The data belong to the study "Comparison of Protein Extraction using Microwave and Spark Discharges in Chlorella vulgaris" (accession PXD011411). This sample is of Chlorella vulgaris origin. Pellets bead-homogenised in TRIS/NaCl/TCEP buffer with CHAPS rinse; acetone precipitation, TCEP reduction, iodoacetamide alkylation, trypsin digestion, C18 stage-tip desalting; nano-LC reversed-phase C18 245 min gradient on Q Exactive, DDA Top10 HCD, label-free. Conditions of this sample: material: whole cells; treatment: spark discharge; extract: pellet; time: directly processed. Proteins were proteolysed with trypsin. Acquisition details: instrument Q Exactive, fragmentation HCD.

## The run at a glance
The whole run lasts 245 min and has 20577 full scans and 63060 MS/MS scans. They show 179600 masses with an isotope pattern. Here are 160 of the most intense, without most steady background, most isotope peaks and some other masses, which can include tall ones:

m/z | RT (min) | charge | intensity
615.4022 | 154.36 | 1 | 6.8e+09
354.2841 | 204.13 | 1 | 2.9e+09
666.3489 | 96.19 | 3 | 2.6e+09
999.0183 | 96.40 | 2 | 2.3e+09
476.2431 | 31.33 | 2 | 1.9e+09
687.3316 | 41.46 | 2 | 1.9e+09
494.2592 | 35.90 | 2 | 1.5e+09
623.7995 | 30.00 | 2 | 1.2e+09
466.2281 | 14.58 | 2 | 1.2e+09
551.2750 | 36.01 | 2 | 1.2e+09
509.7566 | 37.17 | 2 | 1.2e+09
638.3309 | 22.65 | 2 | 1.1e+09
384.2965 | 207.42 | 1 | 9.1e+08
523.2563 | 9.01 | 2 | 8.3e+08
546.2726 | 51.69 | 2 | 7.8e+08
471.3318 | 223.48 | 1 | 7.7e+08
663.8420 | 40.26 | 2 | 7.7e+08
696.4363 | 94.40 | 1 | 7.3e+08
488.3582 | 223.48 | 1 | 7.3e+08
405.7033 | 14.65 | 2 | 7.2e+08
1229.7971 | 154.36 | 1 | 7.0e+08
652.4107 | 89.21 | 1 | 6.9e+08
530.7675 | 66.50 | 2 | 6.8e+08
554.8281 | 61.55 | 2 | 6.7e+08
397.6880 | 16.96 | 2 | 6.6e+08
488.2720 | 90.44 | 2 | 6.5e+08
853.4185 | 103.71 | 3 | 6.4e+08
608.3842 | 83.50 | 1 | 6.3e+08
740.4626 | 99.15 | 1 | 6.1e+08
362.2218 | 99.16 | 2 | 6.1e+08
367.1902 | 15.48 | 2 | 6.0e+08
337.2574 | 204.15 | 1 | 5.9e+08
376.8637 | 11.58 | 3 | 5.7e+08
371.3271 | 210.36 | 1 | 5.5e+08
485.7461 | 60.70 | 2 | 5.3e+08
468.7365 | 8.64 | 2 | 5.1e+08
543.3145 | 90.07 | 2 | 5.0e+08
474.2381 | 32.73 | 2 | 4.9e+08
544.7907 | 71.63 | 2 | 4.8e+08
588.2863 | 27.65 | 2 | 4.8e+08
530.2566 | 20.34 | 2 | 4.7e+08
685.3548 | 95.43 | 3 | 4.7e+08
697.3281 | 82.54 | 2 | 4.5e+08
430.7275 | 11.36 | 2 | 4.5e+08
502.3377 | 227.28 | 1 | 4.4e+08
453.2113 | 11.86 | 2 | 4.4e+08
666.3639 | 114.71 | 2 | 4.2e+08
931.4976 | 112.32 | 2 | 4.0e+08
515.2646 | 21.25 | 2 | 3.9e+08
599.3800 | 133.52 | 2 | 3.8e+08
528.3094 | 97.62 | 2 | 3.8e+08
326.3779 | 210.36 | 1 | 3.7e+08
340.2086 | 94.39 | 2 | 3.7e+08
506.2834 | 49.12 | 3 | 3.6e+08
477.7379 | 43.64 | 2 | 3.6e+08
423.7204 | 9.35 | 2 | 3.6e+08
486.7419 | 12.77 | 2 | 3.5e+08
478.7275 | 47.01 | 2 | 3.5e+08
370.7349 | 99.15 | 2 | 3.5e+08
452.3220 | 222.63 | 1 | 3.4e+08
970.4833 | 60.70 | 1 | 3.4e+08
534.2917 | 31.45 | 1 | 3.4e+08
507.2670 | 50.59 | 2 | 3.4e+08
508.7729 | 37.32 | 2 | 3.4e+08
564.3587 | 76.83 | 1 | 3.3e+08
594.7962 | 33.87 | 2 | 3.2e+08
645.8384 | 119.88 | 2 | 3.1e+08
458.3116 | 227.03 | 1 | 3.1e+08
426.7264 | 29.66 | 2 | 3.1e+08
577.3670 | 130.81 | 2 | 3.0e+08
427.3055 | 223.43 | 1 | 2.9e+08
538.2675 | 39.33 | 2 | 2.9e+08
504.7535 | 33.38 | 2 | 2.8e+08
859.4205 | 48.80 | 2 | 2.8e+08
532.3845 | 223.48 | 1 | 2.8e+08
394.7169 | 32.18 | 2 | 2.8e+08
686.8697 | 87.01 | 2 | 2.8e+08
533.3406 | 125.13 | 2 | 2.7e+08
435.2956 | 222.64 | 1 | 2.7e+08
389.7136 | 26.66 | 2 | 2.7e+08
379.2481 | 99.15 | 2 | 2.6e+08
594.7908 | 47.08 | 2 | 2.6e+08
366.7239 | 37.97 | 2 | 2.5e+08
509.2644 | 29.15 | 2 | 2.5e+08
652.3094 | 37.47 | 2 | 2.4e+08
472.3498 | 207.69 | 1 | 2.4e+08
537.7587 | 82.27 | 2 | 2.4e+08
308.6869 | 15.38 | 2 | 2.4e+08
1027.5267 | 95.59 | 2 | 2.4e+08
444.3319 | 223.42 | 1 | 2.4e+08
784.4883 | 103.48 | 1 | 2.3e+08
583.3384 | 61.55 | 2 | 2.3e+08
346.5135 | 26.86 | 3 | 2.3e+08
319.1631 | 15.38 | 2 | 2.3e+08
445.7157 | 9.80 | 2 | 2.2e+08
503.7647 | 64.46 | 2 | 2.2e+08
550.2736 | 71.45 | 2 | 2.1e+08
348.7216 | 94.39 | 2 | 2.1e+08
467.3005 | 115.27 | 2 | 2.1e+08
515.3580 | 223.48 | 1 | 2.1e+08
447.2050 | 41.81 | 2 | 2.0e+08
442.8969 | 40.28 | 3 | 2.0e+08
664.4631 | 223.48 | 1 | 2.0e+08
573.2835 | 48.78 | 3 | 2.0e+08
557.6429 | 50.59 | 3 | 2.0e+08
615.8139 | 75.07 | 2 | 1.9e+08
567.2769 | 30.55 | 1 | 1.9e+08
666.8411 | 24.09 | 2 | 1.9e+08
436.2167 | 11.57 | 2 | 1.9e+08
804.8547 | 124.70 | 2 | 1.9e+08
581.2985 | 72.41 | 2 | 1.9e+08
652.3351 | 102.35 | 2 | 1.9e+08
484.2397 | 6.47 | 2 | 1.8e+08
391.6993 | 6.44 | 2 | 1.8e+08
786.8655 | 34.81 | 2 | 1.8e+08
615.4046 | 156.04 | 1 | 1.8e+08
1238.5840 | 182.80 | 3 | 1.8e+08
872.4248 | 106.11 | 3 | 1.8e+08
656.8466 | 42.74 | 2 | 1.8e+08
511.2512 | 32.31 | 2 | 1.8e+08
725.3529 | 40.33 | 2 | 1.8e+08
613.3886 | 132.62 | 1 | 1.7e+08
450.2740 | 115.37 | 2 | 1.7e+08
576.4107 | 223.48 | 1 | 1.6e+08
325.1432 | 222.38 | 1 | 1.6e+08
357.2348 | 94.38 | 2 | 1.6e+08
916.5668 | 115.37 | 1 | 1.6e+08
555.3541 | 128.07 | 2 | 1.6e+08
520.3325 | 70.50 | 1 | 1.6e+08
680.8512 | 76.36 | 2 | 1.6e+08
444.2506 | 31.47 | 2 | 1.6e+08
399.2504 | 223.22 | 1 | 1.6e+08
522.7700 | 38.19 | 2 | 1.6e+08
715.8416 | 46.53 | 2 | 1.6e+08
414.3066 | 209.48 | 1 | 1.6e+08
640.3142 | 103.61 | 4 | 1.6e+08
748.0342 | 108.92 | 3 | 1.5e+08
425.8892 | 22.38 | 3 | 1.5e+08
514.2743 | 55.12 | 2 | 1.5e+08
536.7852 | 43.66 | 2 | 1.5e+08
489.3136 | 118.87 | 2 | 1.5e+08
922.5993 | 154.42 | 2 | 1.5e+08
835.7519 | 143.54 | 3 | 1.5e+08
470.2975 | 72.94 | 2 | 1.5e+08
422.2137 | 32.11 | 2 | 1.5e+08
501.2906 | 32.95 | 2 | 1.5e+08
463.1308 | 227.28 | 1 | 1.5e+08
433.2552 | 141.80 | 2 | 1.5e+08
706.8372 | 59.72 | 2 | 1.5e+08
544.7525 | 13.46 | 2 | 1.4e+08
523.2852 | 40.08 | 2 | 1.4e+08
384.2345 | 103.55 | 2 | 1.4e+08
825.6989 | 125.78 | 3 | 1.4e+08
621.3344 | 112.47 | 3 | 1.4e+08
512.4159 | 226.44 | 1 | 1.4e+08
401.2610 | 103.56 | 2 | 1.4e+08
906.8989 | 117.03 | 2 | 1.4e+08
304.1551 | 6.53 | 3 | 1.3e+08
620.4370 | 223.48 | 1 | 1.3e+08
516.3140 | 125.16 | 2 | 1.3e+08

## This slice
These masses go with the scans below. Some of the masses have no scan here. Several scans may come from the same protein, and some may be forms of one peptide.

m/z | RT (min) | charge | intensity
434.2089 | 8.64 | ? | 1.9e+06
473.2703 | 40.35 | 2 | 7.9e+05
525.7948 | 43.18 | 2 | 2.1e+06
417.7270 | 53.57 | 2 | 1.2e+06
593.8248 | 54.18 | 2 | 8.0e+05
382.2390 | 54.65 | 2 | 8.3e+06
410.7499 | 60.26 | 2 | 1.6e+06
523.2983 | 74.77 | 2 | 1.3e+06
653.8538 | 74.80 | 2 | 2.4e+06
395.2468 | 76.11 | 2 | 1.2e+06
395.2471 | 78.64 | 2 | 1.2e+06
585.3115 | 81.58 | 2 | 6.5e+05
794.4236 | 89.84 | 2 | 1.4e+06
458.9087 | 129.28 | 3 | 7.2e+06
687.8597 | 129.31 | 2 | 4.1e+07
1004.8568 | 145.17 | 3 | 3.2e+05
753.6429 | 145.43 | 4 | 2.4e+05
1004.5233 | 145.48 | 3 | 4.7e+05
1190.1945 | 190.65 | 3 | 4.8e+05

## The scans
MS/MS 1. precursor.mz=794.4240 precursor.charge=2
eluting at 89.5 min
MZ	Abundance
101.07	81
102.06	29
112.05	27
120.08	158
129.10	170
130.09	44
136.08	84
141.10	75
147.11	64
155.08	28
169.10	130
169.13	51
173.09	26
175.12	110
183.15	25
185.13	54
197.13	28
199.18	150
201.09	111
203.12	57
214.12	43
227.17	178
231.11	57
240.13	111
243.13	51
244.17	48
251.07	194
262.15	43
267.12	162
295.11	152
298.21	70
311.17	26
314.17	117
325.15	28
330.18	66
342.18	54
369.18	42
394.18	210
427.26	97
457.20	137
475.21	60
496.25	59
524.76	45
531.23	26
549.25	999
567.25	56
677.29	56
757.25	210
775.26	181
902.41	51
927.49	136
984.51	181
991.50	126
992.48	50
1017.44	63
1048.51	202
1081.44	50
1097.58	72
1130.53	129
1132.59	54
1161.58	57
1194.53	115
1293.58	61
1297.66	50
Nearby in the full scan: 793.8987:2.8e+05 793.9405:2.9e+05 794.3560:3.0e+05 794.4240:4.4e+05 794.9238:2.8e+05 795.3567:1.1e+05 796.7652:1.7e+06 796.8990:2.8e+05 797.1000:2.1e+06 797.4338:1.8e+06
Best match: LLAELGPGSM(+15.99)IEVSR
How sure: 0.99
Ions assigned: 175.12 = y1 +R | 262.15 = y2 +S | 496.25 = y9++ | 1048.51 = y10 +G | 524.76 = y10++ | 1161.58 = y11 +L | 227.17 = b2 +LL | 298.21 = b3 +A | 427.26 = b4 +E | 927.49 = y9-CH4SO | 984.51 = y10-CH4SO | 199.18 = a2 | 102.06 = imm(E)

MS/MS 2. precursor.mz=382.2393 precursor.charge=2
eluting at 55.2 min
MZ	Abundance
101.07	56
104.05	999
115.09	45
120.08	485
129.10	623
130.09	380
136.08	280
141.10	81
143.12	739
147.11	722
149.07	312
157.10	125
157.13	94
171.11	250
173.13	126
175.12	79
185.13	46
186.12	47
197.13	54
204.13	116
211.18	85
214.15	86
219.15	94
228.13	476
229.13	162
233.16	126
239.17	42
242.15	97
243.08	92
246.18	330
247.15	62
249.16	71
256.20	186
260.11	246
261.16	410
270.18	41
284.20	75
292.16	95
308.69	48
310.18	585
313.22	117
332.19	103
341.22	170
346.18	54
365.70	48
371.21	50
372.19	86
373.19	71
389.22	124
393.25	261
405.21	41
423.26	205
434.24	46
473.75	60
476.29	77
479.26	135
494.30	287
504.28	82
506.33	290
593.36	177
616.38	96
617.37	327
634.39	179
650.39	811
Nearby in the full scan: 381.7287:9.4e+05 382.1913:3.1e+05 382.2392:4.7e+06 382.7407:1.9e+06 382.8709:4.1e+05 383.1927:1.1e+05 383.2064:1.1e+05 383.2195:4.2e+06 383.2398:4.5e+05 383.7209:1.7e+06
Best match: LGVALYK
How sure: 0.99
Ions assigned: 147.11 = y1 +K | 310.18 = y2 +Y | 423.26 = y3 +L | 494.30 = y4 +A | 593.36 = y5 +V | 650.39 = y6 +G | 171.11 = b2 +LG | 270.18 = b3 +V | 341.22 = b4 +A | 617.37 = b6 +LY | 129.10 = y1-H2O | 130.09 = y1-NH3 | 292.16 = y2-H2O | 476.29 = y4-H2O | 143.12 = a2 | 313.22 = a4 | 228.13 = internal GVA | 284.20 = internal VAL | 136.08 = imm(Y)

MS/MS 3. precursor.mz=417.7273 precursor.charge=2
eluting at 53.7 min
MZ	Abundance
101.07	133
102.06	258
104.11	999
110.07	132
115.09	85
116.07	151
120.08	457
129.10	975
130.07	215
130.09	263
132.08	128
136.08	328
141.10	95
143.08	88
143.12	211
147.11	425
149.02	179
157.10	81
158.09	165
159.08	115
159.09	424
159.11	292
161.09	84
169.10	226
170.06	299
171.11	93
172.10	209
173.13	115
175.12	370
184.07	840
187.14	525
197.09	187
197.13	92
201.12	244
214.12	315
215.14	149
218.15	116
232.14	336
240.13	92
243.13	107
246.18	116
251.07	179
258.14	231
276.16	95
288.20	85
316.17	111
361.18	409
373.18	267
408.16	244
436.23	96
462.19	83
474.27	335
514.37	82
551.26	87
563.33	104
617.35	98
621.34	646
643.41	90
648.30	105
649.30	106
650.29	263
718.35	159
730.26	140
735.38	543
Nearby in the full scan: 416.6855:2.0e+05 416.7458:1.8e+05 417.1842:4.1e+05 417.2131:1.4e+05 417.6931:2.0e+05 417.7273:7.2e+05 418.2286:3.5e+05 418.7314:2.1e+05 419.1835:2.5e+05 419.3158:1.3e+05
Best match: VNFLEGR
How sure: 0.99
Ions assigned: 175.12 = y1 +R | 232.14 = y2 +G | 621.34 = y5 +FLE | 735.38 = y6 +N | 214.12 = b2 +VN | 361.18 = b3 +F | 474.27 = b4 +L | 158.09 = y1-NH3 | 718.35 = y6-NH3 | 197.09 = b2-NH3 | 102.06 = imm(E) | 120.08 = imm(F)

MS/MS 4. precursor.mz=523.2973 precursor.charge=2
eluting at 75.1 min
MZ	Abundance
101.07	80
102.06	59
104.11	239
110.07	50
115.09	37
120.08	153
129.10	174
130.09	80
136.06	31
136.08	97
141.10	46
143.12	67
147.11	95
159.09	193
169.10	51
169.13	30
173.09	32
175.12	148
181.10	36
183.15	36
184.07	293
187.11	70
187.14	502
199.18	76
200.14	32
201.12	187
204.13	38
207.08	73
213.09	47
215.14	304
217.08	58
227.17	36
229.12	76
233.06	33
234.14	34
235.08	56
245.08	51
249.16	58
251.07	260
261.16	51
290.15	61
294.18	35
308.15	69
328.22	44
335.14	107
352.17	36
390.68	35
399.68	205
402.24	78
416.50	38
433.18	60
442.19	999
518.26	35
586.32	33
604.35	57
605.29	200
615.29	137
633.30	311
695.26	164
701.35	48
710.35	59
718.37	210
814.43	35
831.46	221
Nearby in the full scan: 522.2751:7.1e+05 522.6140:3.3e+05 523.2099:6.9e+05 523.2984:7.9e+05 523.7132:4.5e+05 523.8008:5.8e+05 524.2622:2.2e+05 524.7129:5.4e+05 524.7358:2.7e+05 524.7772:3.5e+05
Best match: TLLLSVEDR
How sure: 0.99
Ions assigned: 175.12 = y1 +R | 290.15 = y2 +D | 518.26 = y4 +VE | 605.29 = y5 +S | 718.37 = y6 +L | 831.46 = y7 +L | 215.14 = b2 +TL | 328.22 = b3 +L | 701.35 = y6-NH3 | 814.43 = y7-NH3 | 187.14 = a2 | 102.06 = imm(E)

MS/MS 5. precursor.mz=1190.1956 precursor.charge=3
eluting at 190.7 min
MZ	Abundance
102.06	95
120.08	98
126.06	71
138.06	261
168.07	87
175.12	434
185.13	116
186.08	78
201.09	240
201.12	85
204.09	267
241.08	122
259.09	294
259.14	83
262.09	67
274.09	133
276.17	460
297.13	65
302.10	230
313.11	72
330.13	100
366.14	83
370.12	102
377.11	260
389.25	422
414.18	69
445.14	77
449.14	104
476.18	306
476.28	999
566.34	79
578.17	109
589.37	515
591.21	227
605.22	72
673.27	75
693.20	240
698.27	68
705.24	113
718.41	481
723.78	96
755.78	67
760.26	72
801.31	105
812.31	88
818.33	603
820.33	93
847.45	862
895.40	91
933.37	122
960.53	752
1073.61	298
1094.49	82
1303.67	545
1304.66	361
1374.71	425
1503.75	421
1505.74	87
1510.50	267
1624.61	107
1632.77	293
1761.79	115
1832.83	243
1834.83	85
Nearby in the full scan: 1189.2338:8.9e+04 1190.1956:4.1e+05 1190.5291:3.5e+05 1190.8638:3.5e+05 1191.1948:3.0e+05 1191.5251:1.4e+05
Best match: NM(+15.99)DVDNIDEM(+15.99)ADDILAEEEADDLLEELSLTR
How sure: 0.99
Ions assigned: 175.12 = y1 +R | 276.17 = y2 +T | 389.25 = y3 +L | 476.28 = y4 +S | 589.37 = y5 +L | 718.41 = y6 +E | 847.45 = y7 +E | 960.53 = y8 +L | 1073.61 = y9 +L | 1303.67 = y11 +DD | 1374.71 = y12 +A | 1503.75 = y13 +E | 262.09 = b2 +NM(+15.99) | 377.11 = b3 +D | 476.18 = b4 +V | 591.21 = b5 +D | 705.24 = b6 +N | 818.33 = b7 +I | 933.37 = b8 +D | 259.14 = y2-NH3 | 313.11 = b3-CH4SO | 801.31 = b7-NH3 | 185.13 = internal LA | 201.09 = internal AE | 201.12 = internal LS | 241.08 = internal EE-H2O | 259.09 = internal EE | 302.10 = internal ADD | 330.13 = internal DVD | 449.14 = internal M(+15.99)ADD | 102.06 = imm(E)

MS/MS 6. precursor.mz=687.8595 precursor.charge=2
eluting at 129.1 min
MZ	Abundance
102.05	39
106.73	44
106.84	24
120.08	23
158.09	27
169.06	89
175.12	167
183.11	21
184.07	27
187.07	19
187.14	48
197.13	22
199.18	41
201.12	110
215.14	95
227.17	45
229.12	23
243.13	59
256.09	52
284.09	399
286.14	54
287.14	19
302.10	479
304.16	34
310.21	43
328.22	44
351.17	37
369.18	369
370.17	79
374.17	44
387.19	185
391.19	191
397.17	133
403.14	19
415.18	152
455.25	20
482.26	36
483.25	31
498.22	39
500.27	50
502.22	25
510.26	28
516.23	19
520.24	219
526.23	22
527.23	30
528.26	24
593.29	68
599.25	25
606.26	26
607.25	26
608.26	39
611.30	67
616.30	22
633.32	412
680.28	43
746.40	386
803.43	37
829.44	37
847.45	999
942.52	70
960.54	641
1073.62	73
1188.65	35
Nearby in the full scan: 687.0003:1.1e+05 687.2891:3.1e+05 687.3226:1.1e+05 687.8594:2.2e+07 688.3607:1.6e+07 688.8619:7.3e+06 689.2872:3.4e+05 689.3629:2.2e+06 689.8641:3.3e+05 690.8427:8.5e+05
Relative to scan 5, the neutral mass is about 2193.86 Da lighter. Shared peaks include scan 5's y1, y7, y8 and y9.
Best match: ADDLLEELSLTR
How sure: 0.90
Ions assigned: 175.12 = y1 +R | 847.45 = y7 | 960.54 = y8 +L | 1073.62 = y9 +L | 1188.65 = y10 +D | 187.07 = b2 +AD | 302.10 = b3 +D | 415.18 = b4 +L | 528.26 = b5 +L | 158.09 = y1-NH3 | 829.44 = y7-H2O | 942.52 = y8-H2O | 169.06 = b2-H2O | 284.09 = b3-H2O | 397.17 = b4-H2O | 510.26 = b5-H2O | 387.19 = a4 | 500.27 = a5 | 183.11 = internal LS-H2O | 187.14 = internal LT-CO | 197.13 = internal LT-H2O | 199.18 = internal LL-CO | 201.12 = internal LS | 215.14 = internal LT | 227.17 = internal LL | 229.12 = internal DL | 243.13 = internal LE | 102.05 = imm(E)

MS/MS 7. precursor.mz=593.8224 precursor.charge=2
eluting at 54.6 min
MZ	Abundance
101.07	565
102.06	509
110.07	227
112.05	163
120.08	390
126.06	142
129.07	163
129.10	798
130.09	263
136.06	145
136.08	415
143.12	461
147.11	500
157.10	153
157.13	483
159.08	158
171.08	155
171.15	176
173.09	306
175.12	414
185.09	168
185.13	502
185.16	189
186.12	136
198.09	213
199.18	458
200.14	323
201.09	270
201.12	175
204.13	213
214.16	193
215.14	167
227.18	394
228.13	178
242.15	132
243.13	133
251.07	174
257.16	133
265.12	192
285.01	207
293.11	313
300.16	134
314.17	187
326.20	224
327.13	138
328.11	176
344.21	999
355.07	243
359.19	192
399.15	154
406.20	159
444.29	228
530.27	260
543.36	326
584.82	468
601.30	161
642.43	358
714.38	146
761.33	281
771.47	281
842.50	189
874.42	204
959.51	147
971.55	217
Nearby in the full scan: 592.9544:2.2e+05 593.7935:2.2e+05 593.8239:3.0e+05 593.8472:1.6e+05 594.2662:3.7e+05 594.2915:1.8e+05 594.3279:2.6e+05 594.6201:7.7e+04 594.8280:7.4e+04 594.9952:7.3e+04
Best match: QSEAEVVAVVR
How sure: 0.99
Ions assigned: 175.12 = y1 +R | 444.29 = y4 +AVV | 543.36 = y5 +V | 642.43 = y6 +V | 771.47 = y7 +E | 842.50 = y8 +A | 971.55 = y9 +E | 257.16 = y2-NH3 | 198.09 = b2-H2O | 327.13 = b3-H2O | 328.11 = b3-NH3 | 399.15 = b4-NH3 | 101.07 = a1 | 584.82 = precursor-H2O++ | 300.16 = internal AEV | 102.06 = imm(E)

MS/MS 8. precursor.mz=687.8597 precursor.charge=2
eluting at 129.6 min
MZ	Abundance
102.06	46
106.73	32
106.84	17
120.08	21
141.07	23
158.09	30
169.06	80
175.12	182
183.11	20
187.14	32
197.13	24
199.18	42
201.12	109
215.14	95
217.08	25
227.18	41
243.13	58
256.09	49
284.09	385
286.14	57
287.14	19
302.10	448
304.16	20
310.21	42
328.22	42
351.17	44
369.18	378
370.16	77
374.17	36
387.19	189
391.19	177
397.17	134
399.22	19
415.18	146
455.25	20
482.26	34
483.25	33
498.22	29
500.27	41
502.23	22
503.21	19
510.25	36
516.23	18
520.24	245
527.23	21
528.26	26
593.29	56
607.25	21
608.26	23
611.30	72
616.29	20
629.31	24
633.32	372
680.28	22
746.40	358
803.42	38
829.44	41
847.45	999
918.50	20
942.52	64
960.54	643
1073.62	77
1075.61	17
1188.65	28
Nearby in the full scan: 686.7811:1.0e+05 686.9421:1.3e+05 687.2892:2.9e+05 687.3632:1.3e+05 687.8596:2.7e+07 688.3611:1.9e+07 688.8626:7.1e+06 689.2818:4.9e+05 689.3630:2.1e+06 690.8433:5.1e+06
Same precursor as scan 6. Shared peaks include that scan's b3, b4, b5, y1, y7, y8, y9 and y10.
Best match: ADDLLEELSLTR
How sure: 0.90
Ions assigned: 175.12 = y1 +R | 847.45 = y7 | 960.54 = y8 +L | 1073.62 = y9 +L | 1188.65 = y10 +D | 302.10 = b3 +ADD | 415.18 = b4 +L | 528.26 = b5 +L | 158.09 = y1-NH3 | 829.44 = y7-H2O | 942.52 = y8-H2O | 169.06 = b2-H2O | 284.09 = b3-H2O | 397.17 = b4-H2O | 510.25 = b5-H2O | 387.19 = a4 | 500.27 = a5 | 183.11 = internal LS-H2O | 187.14 = internal LT-CO | 197.13 = internal LT-H2O | 199.18 = internal LL-CO | 201.12 = internal LS | 215.14 = internal LT | 227.18 = internal LL | 243.13 = internal LE | 102.06 = imm(E)

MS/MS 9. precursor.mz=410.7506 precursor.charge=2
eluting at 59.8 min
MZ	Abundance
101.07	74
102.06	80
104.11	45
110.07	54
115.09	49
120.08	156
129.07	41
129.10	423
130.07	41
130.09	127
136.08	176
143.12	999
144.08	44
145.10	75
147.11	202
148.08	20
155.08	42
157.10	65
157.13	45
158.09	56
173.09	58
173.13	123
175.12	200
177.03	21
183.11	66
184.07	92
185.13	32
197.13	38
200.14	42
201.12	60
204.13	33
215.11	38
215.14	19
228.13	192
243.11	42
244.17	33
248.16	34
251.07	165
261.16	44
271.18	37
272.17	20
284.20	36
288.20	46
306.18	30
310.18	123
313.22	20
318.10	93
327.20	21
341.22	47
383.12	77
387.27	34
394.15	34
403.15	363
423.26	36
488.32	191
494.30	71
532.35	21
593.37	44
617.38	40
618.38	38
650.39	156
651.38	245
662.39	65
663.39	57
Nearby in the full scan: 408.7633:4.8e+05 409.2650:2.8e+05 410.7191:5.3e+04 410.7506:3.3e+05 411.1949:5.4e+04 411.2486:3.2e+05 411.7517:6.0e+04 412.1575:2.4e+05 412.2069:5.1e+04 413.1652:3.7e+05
Against scan 2, the neutral mass is about 57.02 Da heavier. Recurring here: scan 2's y1, y2, y3, y4, y5 and y6. Shifted by that mass: scan 2's b2 to 228.13, b3 to 327.20.
Best match: (+57.02)-LGVALYK
How sure: 0.85
Alternative assignments: none of these 0.15
Ions assigned: 147.11 = y1 +K | 310.18 = y2 +Y | 423.26 = y3 +L | 494.30 = y4 +A | 593.37 = y5 +V | 650.39 = y6 +G | 228.13 = b2 +(+57.02)-LG | 327.20 = b3 +V | 129.10 = y1-H2O | 130.09 = y1-NH3 | 143.12 = a1 | 200.14 = a2 | 284.20 = internal VAL | 341.22 = internal GVAL | 136.08 = imm(Y)

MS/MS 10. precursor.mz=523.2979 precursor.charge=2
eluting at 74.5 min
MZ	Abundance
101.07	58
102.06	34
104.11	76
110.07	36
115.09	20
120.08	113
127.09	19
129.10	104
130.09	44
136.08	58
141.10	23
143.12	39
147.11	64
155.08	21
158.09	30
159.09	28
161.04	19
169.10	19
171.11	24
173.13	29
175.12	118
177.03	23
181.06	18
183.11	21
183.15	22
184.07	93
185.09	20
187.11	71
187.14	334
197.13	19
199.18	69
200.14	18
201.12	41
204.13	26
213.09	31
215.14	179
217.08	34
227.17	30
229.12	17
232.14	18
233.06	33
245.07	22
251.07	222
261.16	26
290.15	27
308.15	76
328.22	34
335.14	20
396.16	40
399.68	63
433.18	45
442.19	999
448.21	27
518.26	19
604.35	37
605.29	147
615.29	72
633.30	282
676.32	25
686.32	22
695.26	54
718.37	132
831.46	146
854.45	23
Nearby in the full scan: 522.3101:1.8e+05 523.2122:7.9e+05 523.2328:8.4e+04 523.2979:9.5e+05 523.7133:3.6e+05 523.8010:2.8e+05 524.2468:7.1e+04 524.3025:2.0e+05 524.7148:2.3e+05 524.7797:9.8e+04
The same precursor as scan 4. Recurring here: scan 4's b2, b3, y1, y2, y4, y5, y6 and y7.
Best match: TLLLSVEDR
How sure: 0.99
Ions assigned: 175.12 = y1 +R | 290.15 = y2 +D | 518.26 = y4 +VE | 605.29 = y5 +S | 718.37 = y6 +L | 831.46 = y7 +L | 215.14 = b2 +TL | 328.22 = b3 +L | 158.09 = y1-NH3 | 197.13 = b2-H2O | 187.14 = a2 | 102.06 = imm(E)

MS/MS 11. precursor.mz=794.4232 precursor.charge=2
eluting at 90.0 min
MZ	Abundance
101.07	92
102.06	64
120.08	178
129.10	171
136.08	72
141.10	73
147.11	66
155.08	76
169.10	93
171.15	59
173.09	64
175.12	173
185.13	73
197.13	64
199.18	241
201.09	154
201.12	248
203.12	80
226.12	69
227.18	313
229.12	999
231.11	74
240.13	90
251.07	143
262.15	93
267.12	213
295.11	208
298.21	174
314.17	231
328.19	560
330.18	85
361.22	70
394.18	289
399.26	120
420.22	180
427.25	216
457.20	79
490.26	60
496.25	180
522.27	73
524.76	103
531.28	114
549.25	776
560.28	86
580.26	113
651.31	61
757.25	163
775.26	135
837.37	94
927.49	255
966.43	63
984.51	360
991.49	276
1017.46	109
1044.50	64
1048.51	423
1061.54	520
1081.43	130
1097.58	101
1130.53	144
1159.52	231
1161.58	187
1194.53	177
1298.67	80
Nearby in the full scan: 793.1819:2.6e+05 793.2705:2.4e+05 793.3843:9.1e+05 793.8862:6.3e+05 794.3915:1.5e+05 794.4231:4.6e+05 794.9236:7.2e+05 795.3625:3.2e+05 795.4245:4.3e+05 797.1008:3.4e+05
The same precursor as scan 1. The peaks in common include that scan's b3, b4, y1, y2, y9++, y10, y10++ and y11.
Best match: LLAELGPGSM(+15.99)IEVSR
How sure: 0.98
Ions assigned: 175.12 = y1 +R | 262.15 = y2 +S | 361.22 = y3 +V | 490.26 = y4 +E | 991.49 = y9 | 496.25 = y9++ | 1048.51 = y10 +G | 524.76 = y10++ | 1161.58 = y11 +L | 227.18 = b2 +LL | 298.21 = b3 +A | 427.25 = b4 +E | 927.49 = y9-CH4SO | 984.51 = y10-CH4SO | 199.18 = a2 | 399.26 = a4 | 314.17 = internal LAE | 102.06 = imm(E)
Probably co-isolated: M(+15.99)FVLDEADEM(+15.99)LSR (2+, m/z 794.36): 295.11 = b2 | 394.18 = b3 | 651.31 = y5 | 837.37 = y7 | 1194.53 = y10

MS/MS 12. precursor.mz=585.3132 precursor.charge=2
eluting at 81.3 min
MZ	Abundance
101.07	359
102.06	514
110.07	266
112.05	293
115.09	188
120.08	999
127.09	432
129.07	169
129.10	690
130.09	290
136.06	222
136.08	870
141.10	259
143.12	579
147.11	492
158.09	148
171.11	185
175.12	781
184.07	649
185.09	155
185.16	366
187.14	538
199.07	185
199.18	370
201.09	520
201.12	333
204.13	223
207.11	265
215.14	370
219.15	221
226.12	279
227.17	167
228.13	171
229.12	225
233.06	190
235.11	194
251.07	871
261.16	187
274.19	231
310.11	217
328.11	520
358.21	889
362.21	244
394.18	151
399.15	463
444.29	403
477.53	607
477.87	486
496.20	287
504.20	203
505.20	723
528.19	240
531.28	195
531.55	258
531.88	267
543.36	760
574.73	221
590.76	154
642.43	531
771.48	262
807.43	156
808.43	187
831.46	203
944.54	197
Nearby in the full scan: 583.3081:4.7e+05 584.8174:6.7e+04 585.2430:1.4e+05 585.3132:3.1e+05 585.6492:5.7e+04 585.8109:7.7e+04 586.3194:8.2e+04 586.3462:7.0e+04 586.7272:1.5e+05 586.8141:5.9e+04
Relative to scan 7, the neutral mass is about 17.02 Da lighter. Recurring here: scan 7's y1, y4, y5, y6 and y7.
Best match: (-17.03)-QSEAEVVAVVR
How sure: 0.99
Ions assigned: 175.12 = y1 +R | 274.19 = y2 +V | 444.29 = y4 +AV | 543.36 = y5 +V | 642.43 = y6 +V | 771.48 = y7 +E | 199.07 = b2 +(-17.03)-QS | 328.11 = b3 +E | 399.15 = b4 +A | 528.19 = b5 +E | 158.09 = y1-NH3 | 310.11 = b3-H2O | 101.07 = imm(Q) | 102.06 = imm(E)

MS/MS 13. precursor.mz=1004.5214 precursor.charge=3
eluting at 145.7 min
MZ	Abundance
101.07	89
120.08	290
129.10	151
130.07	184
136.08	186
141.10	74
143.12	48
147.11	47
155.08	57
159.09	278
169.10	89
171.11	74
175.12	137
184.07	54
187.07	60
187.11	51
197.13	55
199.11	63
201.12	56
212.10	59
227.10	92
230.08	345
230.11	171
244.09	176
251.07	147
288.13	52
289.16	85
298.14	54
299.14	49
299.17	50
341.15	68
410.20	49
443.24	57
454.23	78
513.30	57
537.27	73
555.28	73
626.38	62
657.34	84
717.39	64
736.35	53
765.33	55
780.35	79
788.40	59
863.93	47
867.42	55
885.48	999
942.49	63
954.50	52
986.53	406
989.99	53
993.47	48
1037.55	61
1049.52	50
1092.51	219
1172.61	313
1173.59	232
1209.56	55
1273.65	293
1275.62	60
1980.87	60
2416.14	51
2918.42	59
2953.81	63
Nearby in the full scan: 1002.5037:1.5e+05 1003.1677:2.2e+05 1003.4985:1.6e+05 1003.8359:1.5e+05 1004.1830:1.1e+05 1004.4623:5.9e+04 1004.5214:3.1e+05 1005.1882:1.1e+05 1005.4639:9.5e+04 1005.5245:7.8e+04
Best match: GLTQLLEQAQTTPENLTWTPATVVENR isolated at M+1
How sure: 0.90
Ions assigned: 175.12 = y1 +R | 289.16 = y2 +N | 717.39 = y6 | 885.48 = y8 +PA | 443.24 = y8++ | 986.53 = y9 +T | 1172.61 = y10 +W | 1273.65 = y11 +T | 863.93 = y15++ | 171.11 = b2 +GL | 513.30 = b5 +TQL | 626.38 = b6 +L | 143.12 = a2 | 341.15 = internal PEN | 454.23 = internal PENL | 555.28 = internal PENLT | 101.07 = imm(Q) | 159.09 = imm(W)

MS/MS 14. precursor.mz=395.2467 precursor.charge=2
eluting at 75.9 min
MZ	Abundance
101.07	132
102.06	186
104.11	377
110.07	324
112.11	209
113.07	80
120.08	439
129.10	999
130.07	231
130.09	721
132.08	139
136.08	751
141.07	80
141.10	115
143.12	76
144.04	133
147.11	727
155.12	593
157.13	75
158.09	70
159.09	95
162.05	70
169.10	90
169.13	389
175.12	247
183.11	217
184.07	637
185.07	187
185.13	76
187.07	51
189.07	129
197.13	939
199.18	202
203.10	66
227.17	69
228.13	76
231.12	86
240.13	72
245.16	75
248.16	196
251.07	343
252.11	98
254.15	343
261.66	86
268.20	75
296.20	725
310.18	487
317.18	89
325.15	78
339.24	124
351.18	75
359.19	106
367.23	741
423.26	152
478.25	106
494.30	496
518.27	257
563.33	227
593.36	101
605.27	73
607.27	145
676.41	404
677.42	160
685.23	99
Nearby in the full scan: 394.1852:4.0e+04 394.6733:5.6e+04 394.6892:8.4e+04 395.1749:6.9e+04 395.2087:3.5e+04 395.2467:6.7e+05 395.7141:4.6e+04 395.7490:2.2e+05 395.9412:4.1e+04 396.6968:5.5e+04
Against scan 2, the neutral mass is about 26.01 Da heavier. Shared peaks include scan 2's y1, y2, y3, y4 and y5. Shifted by that mass: scan 2's b2 to 197.13, b3 to 296.20, b4 to 367.23.
Best match: (+26.02)-LGVALYK
How sure: 0.75
Alternative assignments: none of these 0.25
Ions assigned: 147.11 = y1 +K | 310.18 = y2 +Y | 423.26 = y3 +L | 494.30 = y4 +A | 593.36 = y5 +V | 197.13 = b2 +(+26.02)-LG | 296.20 = b3 +V | 367.23 = b4 +A | 129.10 = y1-H2O | 130.09 = y1-NH3 | 112.11 = a1 | 169.13 = a2 | 268.20 = a3 | 339.24 = a4 | 157.13 = internal AL-CO | 185.13 = internal AL | 228.13 = internal GVA | 136.08 = imm(Y)

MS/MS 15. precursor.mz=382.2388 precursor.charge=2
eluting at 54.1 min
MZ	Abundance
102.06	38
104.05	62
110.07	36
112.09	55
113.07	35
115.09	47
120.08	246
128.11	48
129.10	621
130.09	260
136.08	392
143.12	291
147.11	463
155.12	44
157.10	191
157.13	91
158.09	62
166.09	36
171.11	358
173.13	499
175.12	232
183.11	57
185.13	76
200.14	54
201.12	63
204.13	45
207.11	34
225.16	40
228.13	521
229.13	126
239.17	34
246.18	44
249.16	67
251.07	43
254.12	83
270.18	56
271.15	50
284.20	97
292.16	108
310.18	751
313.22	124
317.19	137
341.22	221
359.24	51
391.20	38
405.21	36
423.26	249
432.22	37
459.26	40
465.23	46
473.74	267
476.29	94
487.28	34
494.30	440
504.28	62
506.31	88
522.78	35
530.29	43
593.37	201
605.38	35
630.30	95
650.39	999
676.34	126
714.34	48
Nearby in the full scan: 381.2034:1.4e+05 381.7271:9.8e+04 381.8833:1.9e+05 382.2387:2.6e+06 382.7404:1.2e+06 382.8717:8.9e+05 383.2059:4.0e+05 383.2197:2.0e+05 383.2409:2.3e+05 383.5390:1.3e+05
Same precursor as scan 2. Recurring here: that scan's b3, b4, y1, y2, y3, y4, y5 and y6.
Best match: LGVALYK
How sure: 0.99
Ions assigned: 147.11 = y1 +K | 310.18 = y2 +Y | 423.26 = y3 +L | 494.30 = y4 +A | 593.37 = y5 +V | 650.39 = y6 +G | 171.11 = b2 +LG | 270.18 = b3 +V | 341.22 = b4 +A | 129.10 = y1-H2O | 130.09 = y1-NH3 | 292.16 = y2-H2O | 476.29 = y4-H2O | 143.12 = a2 | 313.22 = a4 | 157.10 = internal GV | 157.13 = internal AL-CO | 185.13 = internal AL | 228.13 = internal GVA | 284.20 = internal VAL | 136.08 = imm(Y)

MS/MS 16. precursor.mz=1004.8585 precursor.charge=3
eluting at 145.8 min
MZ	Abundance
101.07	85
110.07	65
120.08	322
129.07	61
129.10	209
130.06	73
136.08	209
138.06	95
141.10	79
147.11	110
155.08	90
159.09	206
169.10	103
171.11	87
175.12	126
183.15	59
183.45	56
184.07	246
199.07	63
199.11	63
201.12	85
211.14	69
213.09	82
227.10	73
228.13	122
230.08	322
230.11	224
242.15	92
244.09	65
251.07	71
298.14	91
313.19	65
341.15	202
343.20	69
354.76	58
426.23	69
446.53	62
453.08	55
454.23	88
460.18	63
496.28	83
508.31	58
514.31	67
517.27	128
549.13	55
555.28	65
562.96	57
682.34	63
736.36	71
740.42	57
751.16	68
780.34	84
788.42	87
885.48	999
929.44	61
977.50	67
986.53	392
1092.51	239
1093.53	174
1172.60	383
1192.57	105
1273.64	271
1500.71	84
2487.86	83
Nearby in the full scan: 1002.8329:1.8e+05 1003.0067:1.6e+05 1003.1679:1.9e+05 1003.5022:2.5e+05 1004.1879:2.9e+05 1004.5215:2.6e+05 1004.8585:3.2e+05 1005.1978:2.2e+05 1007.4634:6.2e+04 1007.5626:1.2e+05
Best match: GLTQLLEQAQTTPENLTWTPATVVENR isolated at M+2
How sure: 0.85
Alternative assignments: none of these 0.15
Ions assigned: 175.12 = y1 +R | 517.27 = y4 +VEN | 788.42 = y7 +ATV | 885.48 = y8 +P | 986.53 = y9 +T | 1172.60 = y10 +W | 1273.64 = y11 +T | 171.11 = b2 +GL | 341.15 = internal PEN | 343.20 = internal LTQ | 454.23 = internal PENL | 555.28 = internal PENLT | 101.07 = imm(Q) | 159.09 = imm(W)

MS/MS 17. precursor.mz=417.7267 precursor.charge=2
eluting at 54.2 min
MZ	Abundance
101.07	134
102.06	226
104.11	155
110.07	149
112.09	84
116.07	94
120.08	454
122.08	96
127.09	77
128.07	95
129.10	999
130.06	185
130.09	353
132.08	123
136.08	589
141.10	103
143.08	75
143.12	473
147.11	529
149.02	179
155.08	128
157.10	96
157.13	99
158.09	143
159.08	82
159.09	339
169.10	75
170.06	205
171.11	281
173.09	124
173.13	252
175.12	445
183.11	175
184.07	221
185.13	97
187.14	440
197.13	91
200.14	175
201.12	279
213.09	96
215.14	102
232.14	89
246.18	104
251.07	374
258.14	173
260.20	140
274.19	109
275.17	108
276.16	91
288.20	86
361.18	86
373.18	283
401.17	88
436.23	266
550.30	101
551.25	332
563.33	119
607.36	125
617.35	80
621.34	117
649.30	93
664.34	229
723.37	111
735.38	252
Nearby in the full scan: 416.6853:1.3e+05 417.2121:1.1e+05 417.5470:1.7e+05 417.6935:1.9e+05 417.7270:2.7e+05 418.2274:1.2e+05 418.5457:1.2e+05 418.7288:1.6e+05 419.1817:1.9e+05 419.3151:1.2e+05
The same precursor as scan 3. Recurring here: that scan's b3, y1, y2, y5 and y6.
Best match: VNFLEGR
How sure: 0.90
Ions assigned: 175.12 = y1 +R | 232.14 = y2 +G | 621.34 = y5 +FLE | 735.38 = y6 +N | 361.18 = b3 +VNF | 158.09 = y1-NH3 | 102.06 = imm(E) | 112.09 = imm(R-NH3) | 120.08 = imm(F)

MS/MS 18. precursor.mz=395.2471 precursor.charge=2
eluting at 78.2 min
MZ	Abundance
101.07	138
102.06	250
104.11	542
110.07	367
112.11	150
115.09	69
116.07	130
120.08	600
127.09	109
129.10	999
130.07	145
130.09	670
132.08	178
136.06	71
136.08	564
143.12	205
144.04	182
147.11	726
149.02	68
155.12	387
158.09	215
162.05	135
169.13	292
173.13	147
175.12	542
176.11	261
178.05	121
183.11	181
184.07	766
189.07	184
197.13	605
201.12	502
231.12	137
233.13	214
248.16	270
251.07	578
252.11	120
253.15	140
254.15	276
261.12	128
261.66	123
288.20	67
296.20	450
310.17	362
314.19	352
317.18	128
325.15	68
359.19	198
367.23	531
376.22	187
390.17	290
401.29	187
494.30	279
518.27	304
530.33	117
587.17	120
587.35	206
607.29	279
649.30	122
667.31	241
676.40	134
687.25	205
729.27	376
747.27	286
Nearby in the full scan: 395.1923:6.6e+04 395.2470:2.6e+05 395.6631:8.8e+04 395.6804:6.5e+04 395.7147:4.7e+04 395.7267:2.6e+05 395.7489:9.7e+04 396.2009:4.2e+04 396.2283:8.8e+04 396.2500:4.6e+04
Against scan 2, this peptide measures about 26.02 Da heavier. Shared peaks include that scan's y1, y2 and y4. Moved by the same mass: scan 2's b2 to 197.13, b3 to 296.20, b4 to 367.23.
Best match: (+26.02)-LGVALYK
How sure: 0.80
Alternative assignments: none of these 0.20
Ions assigned: 147.11 = y1 +K | 310.17 = y2 +Y | 494.30 = y4 +AL | 197.13 = b2 +(+26.02)-LG | 296.20 = b3 +V | 367.23 = b4 +A | 129.10 = y1-H2O | 130.09 = y1-NH3 | 112.11 = a1 | 169.13 = a2 | 136.08 = imm(Y)

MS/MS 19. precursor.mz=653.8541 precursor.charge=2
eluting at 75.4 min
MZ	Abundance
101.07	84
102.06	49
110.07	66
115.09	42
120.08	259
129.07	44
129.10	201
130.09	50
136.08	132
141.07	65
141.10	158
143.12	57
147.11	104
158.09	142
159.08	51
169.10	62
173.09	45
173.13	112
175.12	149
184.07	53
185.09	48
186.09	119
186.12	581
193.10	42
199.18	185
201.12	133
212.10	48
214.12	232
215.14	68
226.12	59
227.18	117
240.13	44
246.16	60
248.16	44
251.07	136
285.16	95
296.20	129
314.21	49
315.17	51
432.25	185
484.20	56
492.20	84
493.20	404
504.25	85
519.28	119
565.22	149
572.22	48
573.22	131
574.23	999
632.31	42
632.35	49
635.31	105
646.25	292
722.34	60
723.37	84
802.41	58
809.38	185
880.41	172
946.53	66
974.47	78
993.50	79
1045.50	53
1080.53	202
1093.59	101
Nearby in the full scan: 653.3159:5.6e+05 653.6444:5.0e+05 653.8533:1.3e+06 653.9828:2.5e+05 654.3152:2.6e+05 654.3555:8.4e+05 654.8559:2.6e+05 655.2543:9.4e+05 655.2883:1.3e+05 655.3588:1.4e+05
Best match: LLSLASSPYEAR
How sure: 0.99
Ions assigned: 175.12 = y1 +R | 246.16 = y2 +A | 635.31 = y5 +PYE | 722.34 = y6 +S | 809.38 = y7 +S | 880.41 = y8 +A | 993.50 = y9 +L | 1080.53 = y10 +S | 227.18 = b2 +LL | 314.21 = b3 +S | 158.09 = y1-NH3 | 296.20 = b3-H2O | 199.18 = a2 | 102.06 = imm(E) | 136.08 = imm(Y)

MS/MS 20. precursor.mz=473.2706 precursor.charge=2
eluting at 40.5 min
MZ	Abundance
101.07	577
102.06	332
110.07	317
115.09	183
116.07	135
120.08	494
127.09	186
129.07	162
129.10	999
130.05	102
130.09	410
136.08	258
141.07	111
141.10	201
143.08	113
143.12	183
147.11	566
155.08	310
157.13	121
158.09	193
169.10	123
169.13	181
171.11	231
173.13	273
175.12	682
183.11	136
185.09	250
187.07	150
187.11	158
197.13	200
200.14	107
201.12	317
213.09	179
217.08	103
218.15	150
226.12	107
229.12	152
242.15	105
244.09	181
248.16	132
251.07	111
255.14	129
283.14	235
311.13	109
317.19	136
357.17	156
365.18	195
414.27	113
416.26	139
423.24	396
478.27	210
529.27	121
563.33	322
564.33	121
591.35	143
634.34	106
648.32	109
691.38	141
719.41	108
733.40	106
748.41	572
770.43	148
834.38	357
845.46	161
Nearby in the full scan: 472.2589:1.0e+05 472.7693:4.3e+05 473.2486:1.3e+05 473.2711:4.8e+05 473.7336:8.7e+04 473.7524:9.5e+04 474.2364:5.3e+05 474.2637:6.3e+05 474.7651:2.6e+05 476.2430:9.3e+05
Best match: VPGQFVAAR isolated at M+1
How sure: 0.99
Ions assigned: 175.12 = y1 +R | 317.19 = y3 +AA | 416.26 = y4 +V | 563.33 = y5 +F | 691.38 = y6 +Q | 748.41 = y7 +G | 845.46 = y8 +P | 423.24 = y8++ | 197.13 = b2 +VP | 529.27 = b5 +GQF | 770.43 = b8 +VAA | 158.09 = y1-NH3 | 365.18 = b4-NH3 | 169.13 = a2 | 242.15 = internal VAA | 283.14 = internal PGQ | 101.07 = imm(Q) | 120.08 = imm(F)

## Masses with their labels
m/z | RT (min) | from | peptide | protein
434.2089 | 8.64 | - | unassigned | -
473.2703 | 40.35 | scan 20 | VPGQFVAAR isolated at M+1 | FAD-binding FR-type domain-containing protein (A0A9D4Z2A8)
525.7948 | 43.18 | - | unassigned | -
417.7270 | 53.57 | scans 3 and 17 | VNFLEGR | FAD-binding FR-type domain-containing protein (A0A9D4Z2A8)
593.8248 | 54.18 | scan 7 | QSEAEVVAVVR | Protein kinase domain-containing protein (A0A9D4TNB6)
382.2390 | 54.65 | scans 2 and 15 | LGVALYK | Protein kinase domain-containing protein (A0A9D4TNB6)
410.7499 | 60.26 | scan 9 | (+57.02)-LGVALYK | Protein kinase domain-containing protein (A0A9D4TNB6)
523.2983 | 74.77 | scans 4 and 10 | TLLLSVEDR | FAD-binding FR-type domain-containing protein (A0A9D4Z2A8)
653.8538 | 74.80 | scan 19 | LLSLASSPYEAR | FAD-binding FR-type domain-containing protein (A0A9D4Z2A8)
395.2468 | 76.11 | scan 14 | (+26.02)-LGVALYK (uncertain) | Protein kinase domain-containing protein (A0A9D4TNB6), if the peptide is right
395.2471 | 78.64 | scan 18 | (+26.02)-LGVALYK (uncertain) | Protein kinase domain-containing protein (A0A9D4TNB6), if the peptide is right
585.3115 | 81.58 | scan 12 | (-17.03)-QSEAEVVAVVR | Protein kinase domain-containing protein (A0A9D4TNB6)
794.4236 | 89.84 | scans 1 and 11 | LLAELGPGSM(+15.99)IEVSR | FAD-binding FR-type domain-containing protein (A0A9D4Z2A8)
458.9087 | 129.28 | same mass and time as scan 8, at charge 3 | ADDLLEELSLTR | Protein kinase domain-containing protein (A0A9D4TNB6)
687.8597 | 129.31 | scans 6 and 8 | ADDLLEELSLTR | Protein kinase domain-containing protein (A0A9D4TNB6)
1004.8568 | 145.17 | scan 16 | GLTQLLEQAQTTPENLTWTPATVVENR isolated at M+2 | FAD-binding FR-type domain-containing protein (A0A9D4Z2A8)
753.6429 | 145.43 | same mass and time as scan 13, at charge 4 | GLTQLLEQAQTTPENLTWTPATVVENR isolated at M+1 | FAD-binding FR-type domain-containing protein (A0A9D4Z2A8)
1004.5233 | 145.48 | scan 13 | GLTQLLEQAQTTPENLTWTPATVVENR isolated at M+1 | FAD-binding FR-type domain-containing protein (A0A9D4Z2A8)
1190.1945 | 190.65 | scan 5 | NM(+15.99)DVDNIDEM(+15.99)ADDILAEEEADDLLEELSLTR | Protein kinase domain-containing protein (A0A9D4TNB6)

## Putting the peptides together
- Scans 1, 3, 4, 10, 11, 13, 16, 17, 19 and 20: 6 peptides of FAD-binding FR-type domain-containing protein (D9Q98_001120, A0A9D4Z2A8). These scans cover residues 39-65, 75-90, 107-115, 138-149 and 174-188 of its 349 residues.
- Scans 2, 5, 6, 7, 8, 9, 12 and 15: 4 peptides of Protein kinase domain-containing protein (D9Q98_004903, A0A9D4TNB6). These scans cover residues 246-252, 344-354 and 362-392 of its 404 residues. Scans 14 and 18 may belong here too.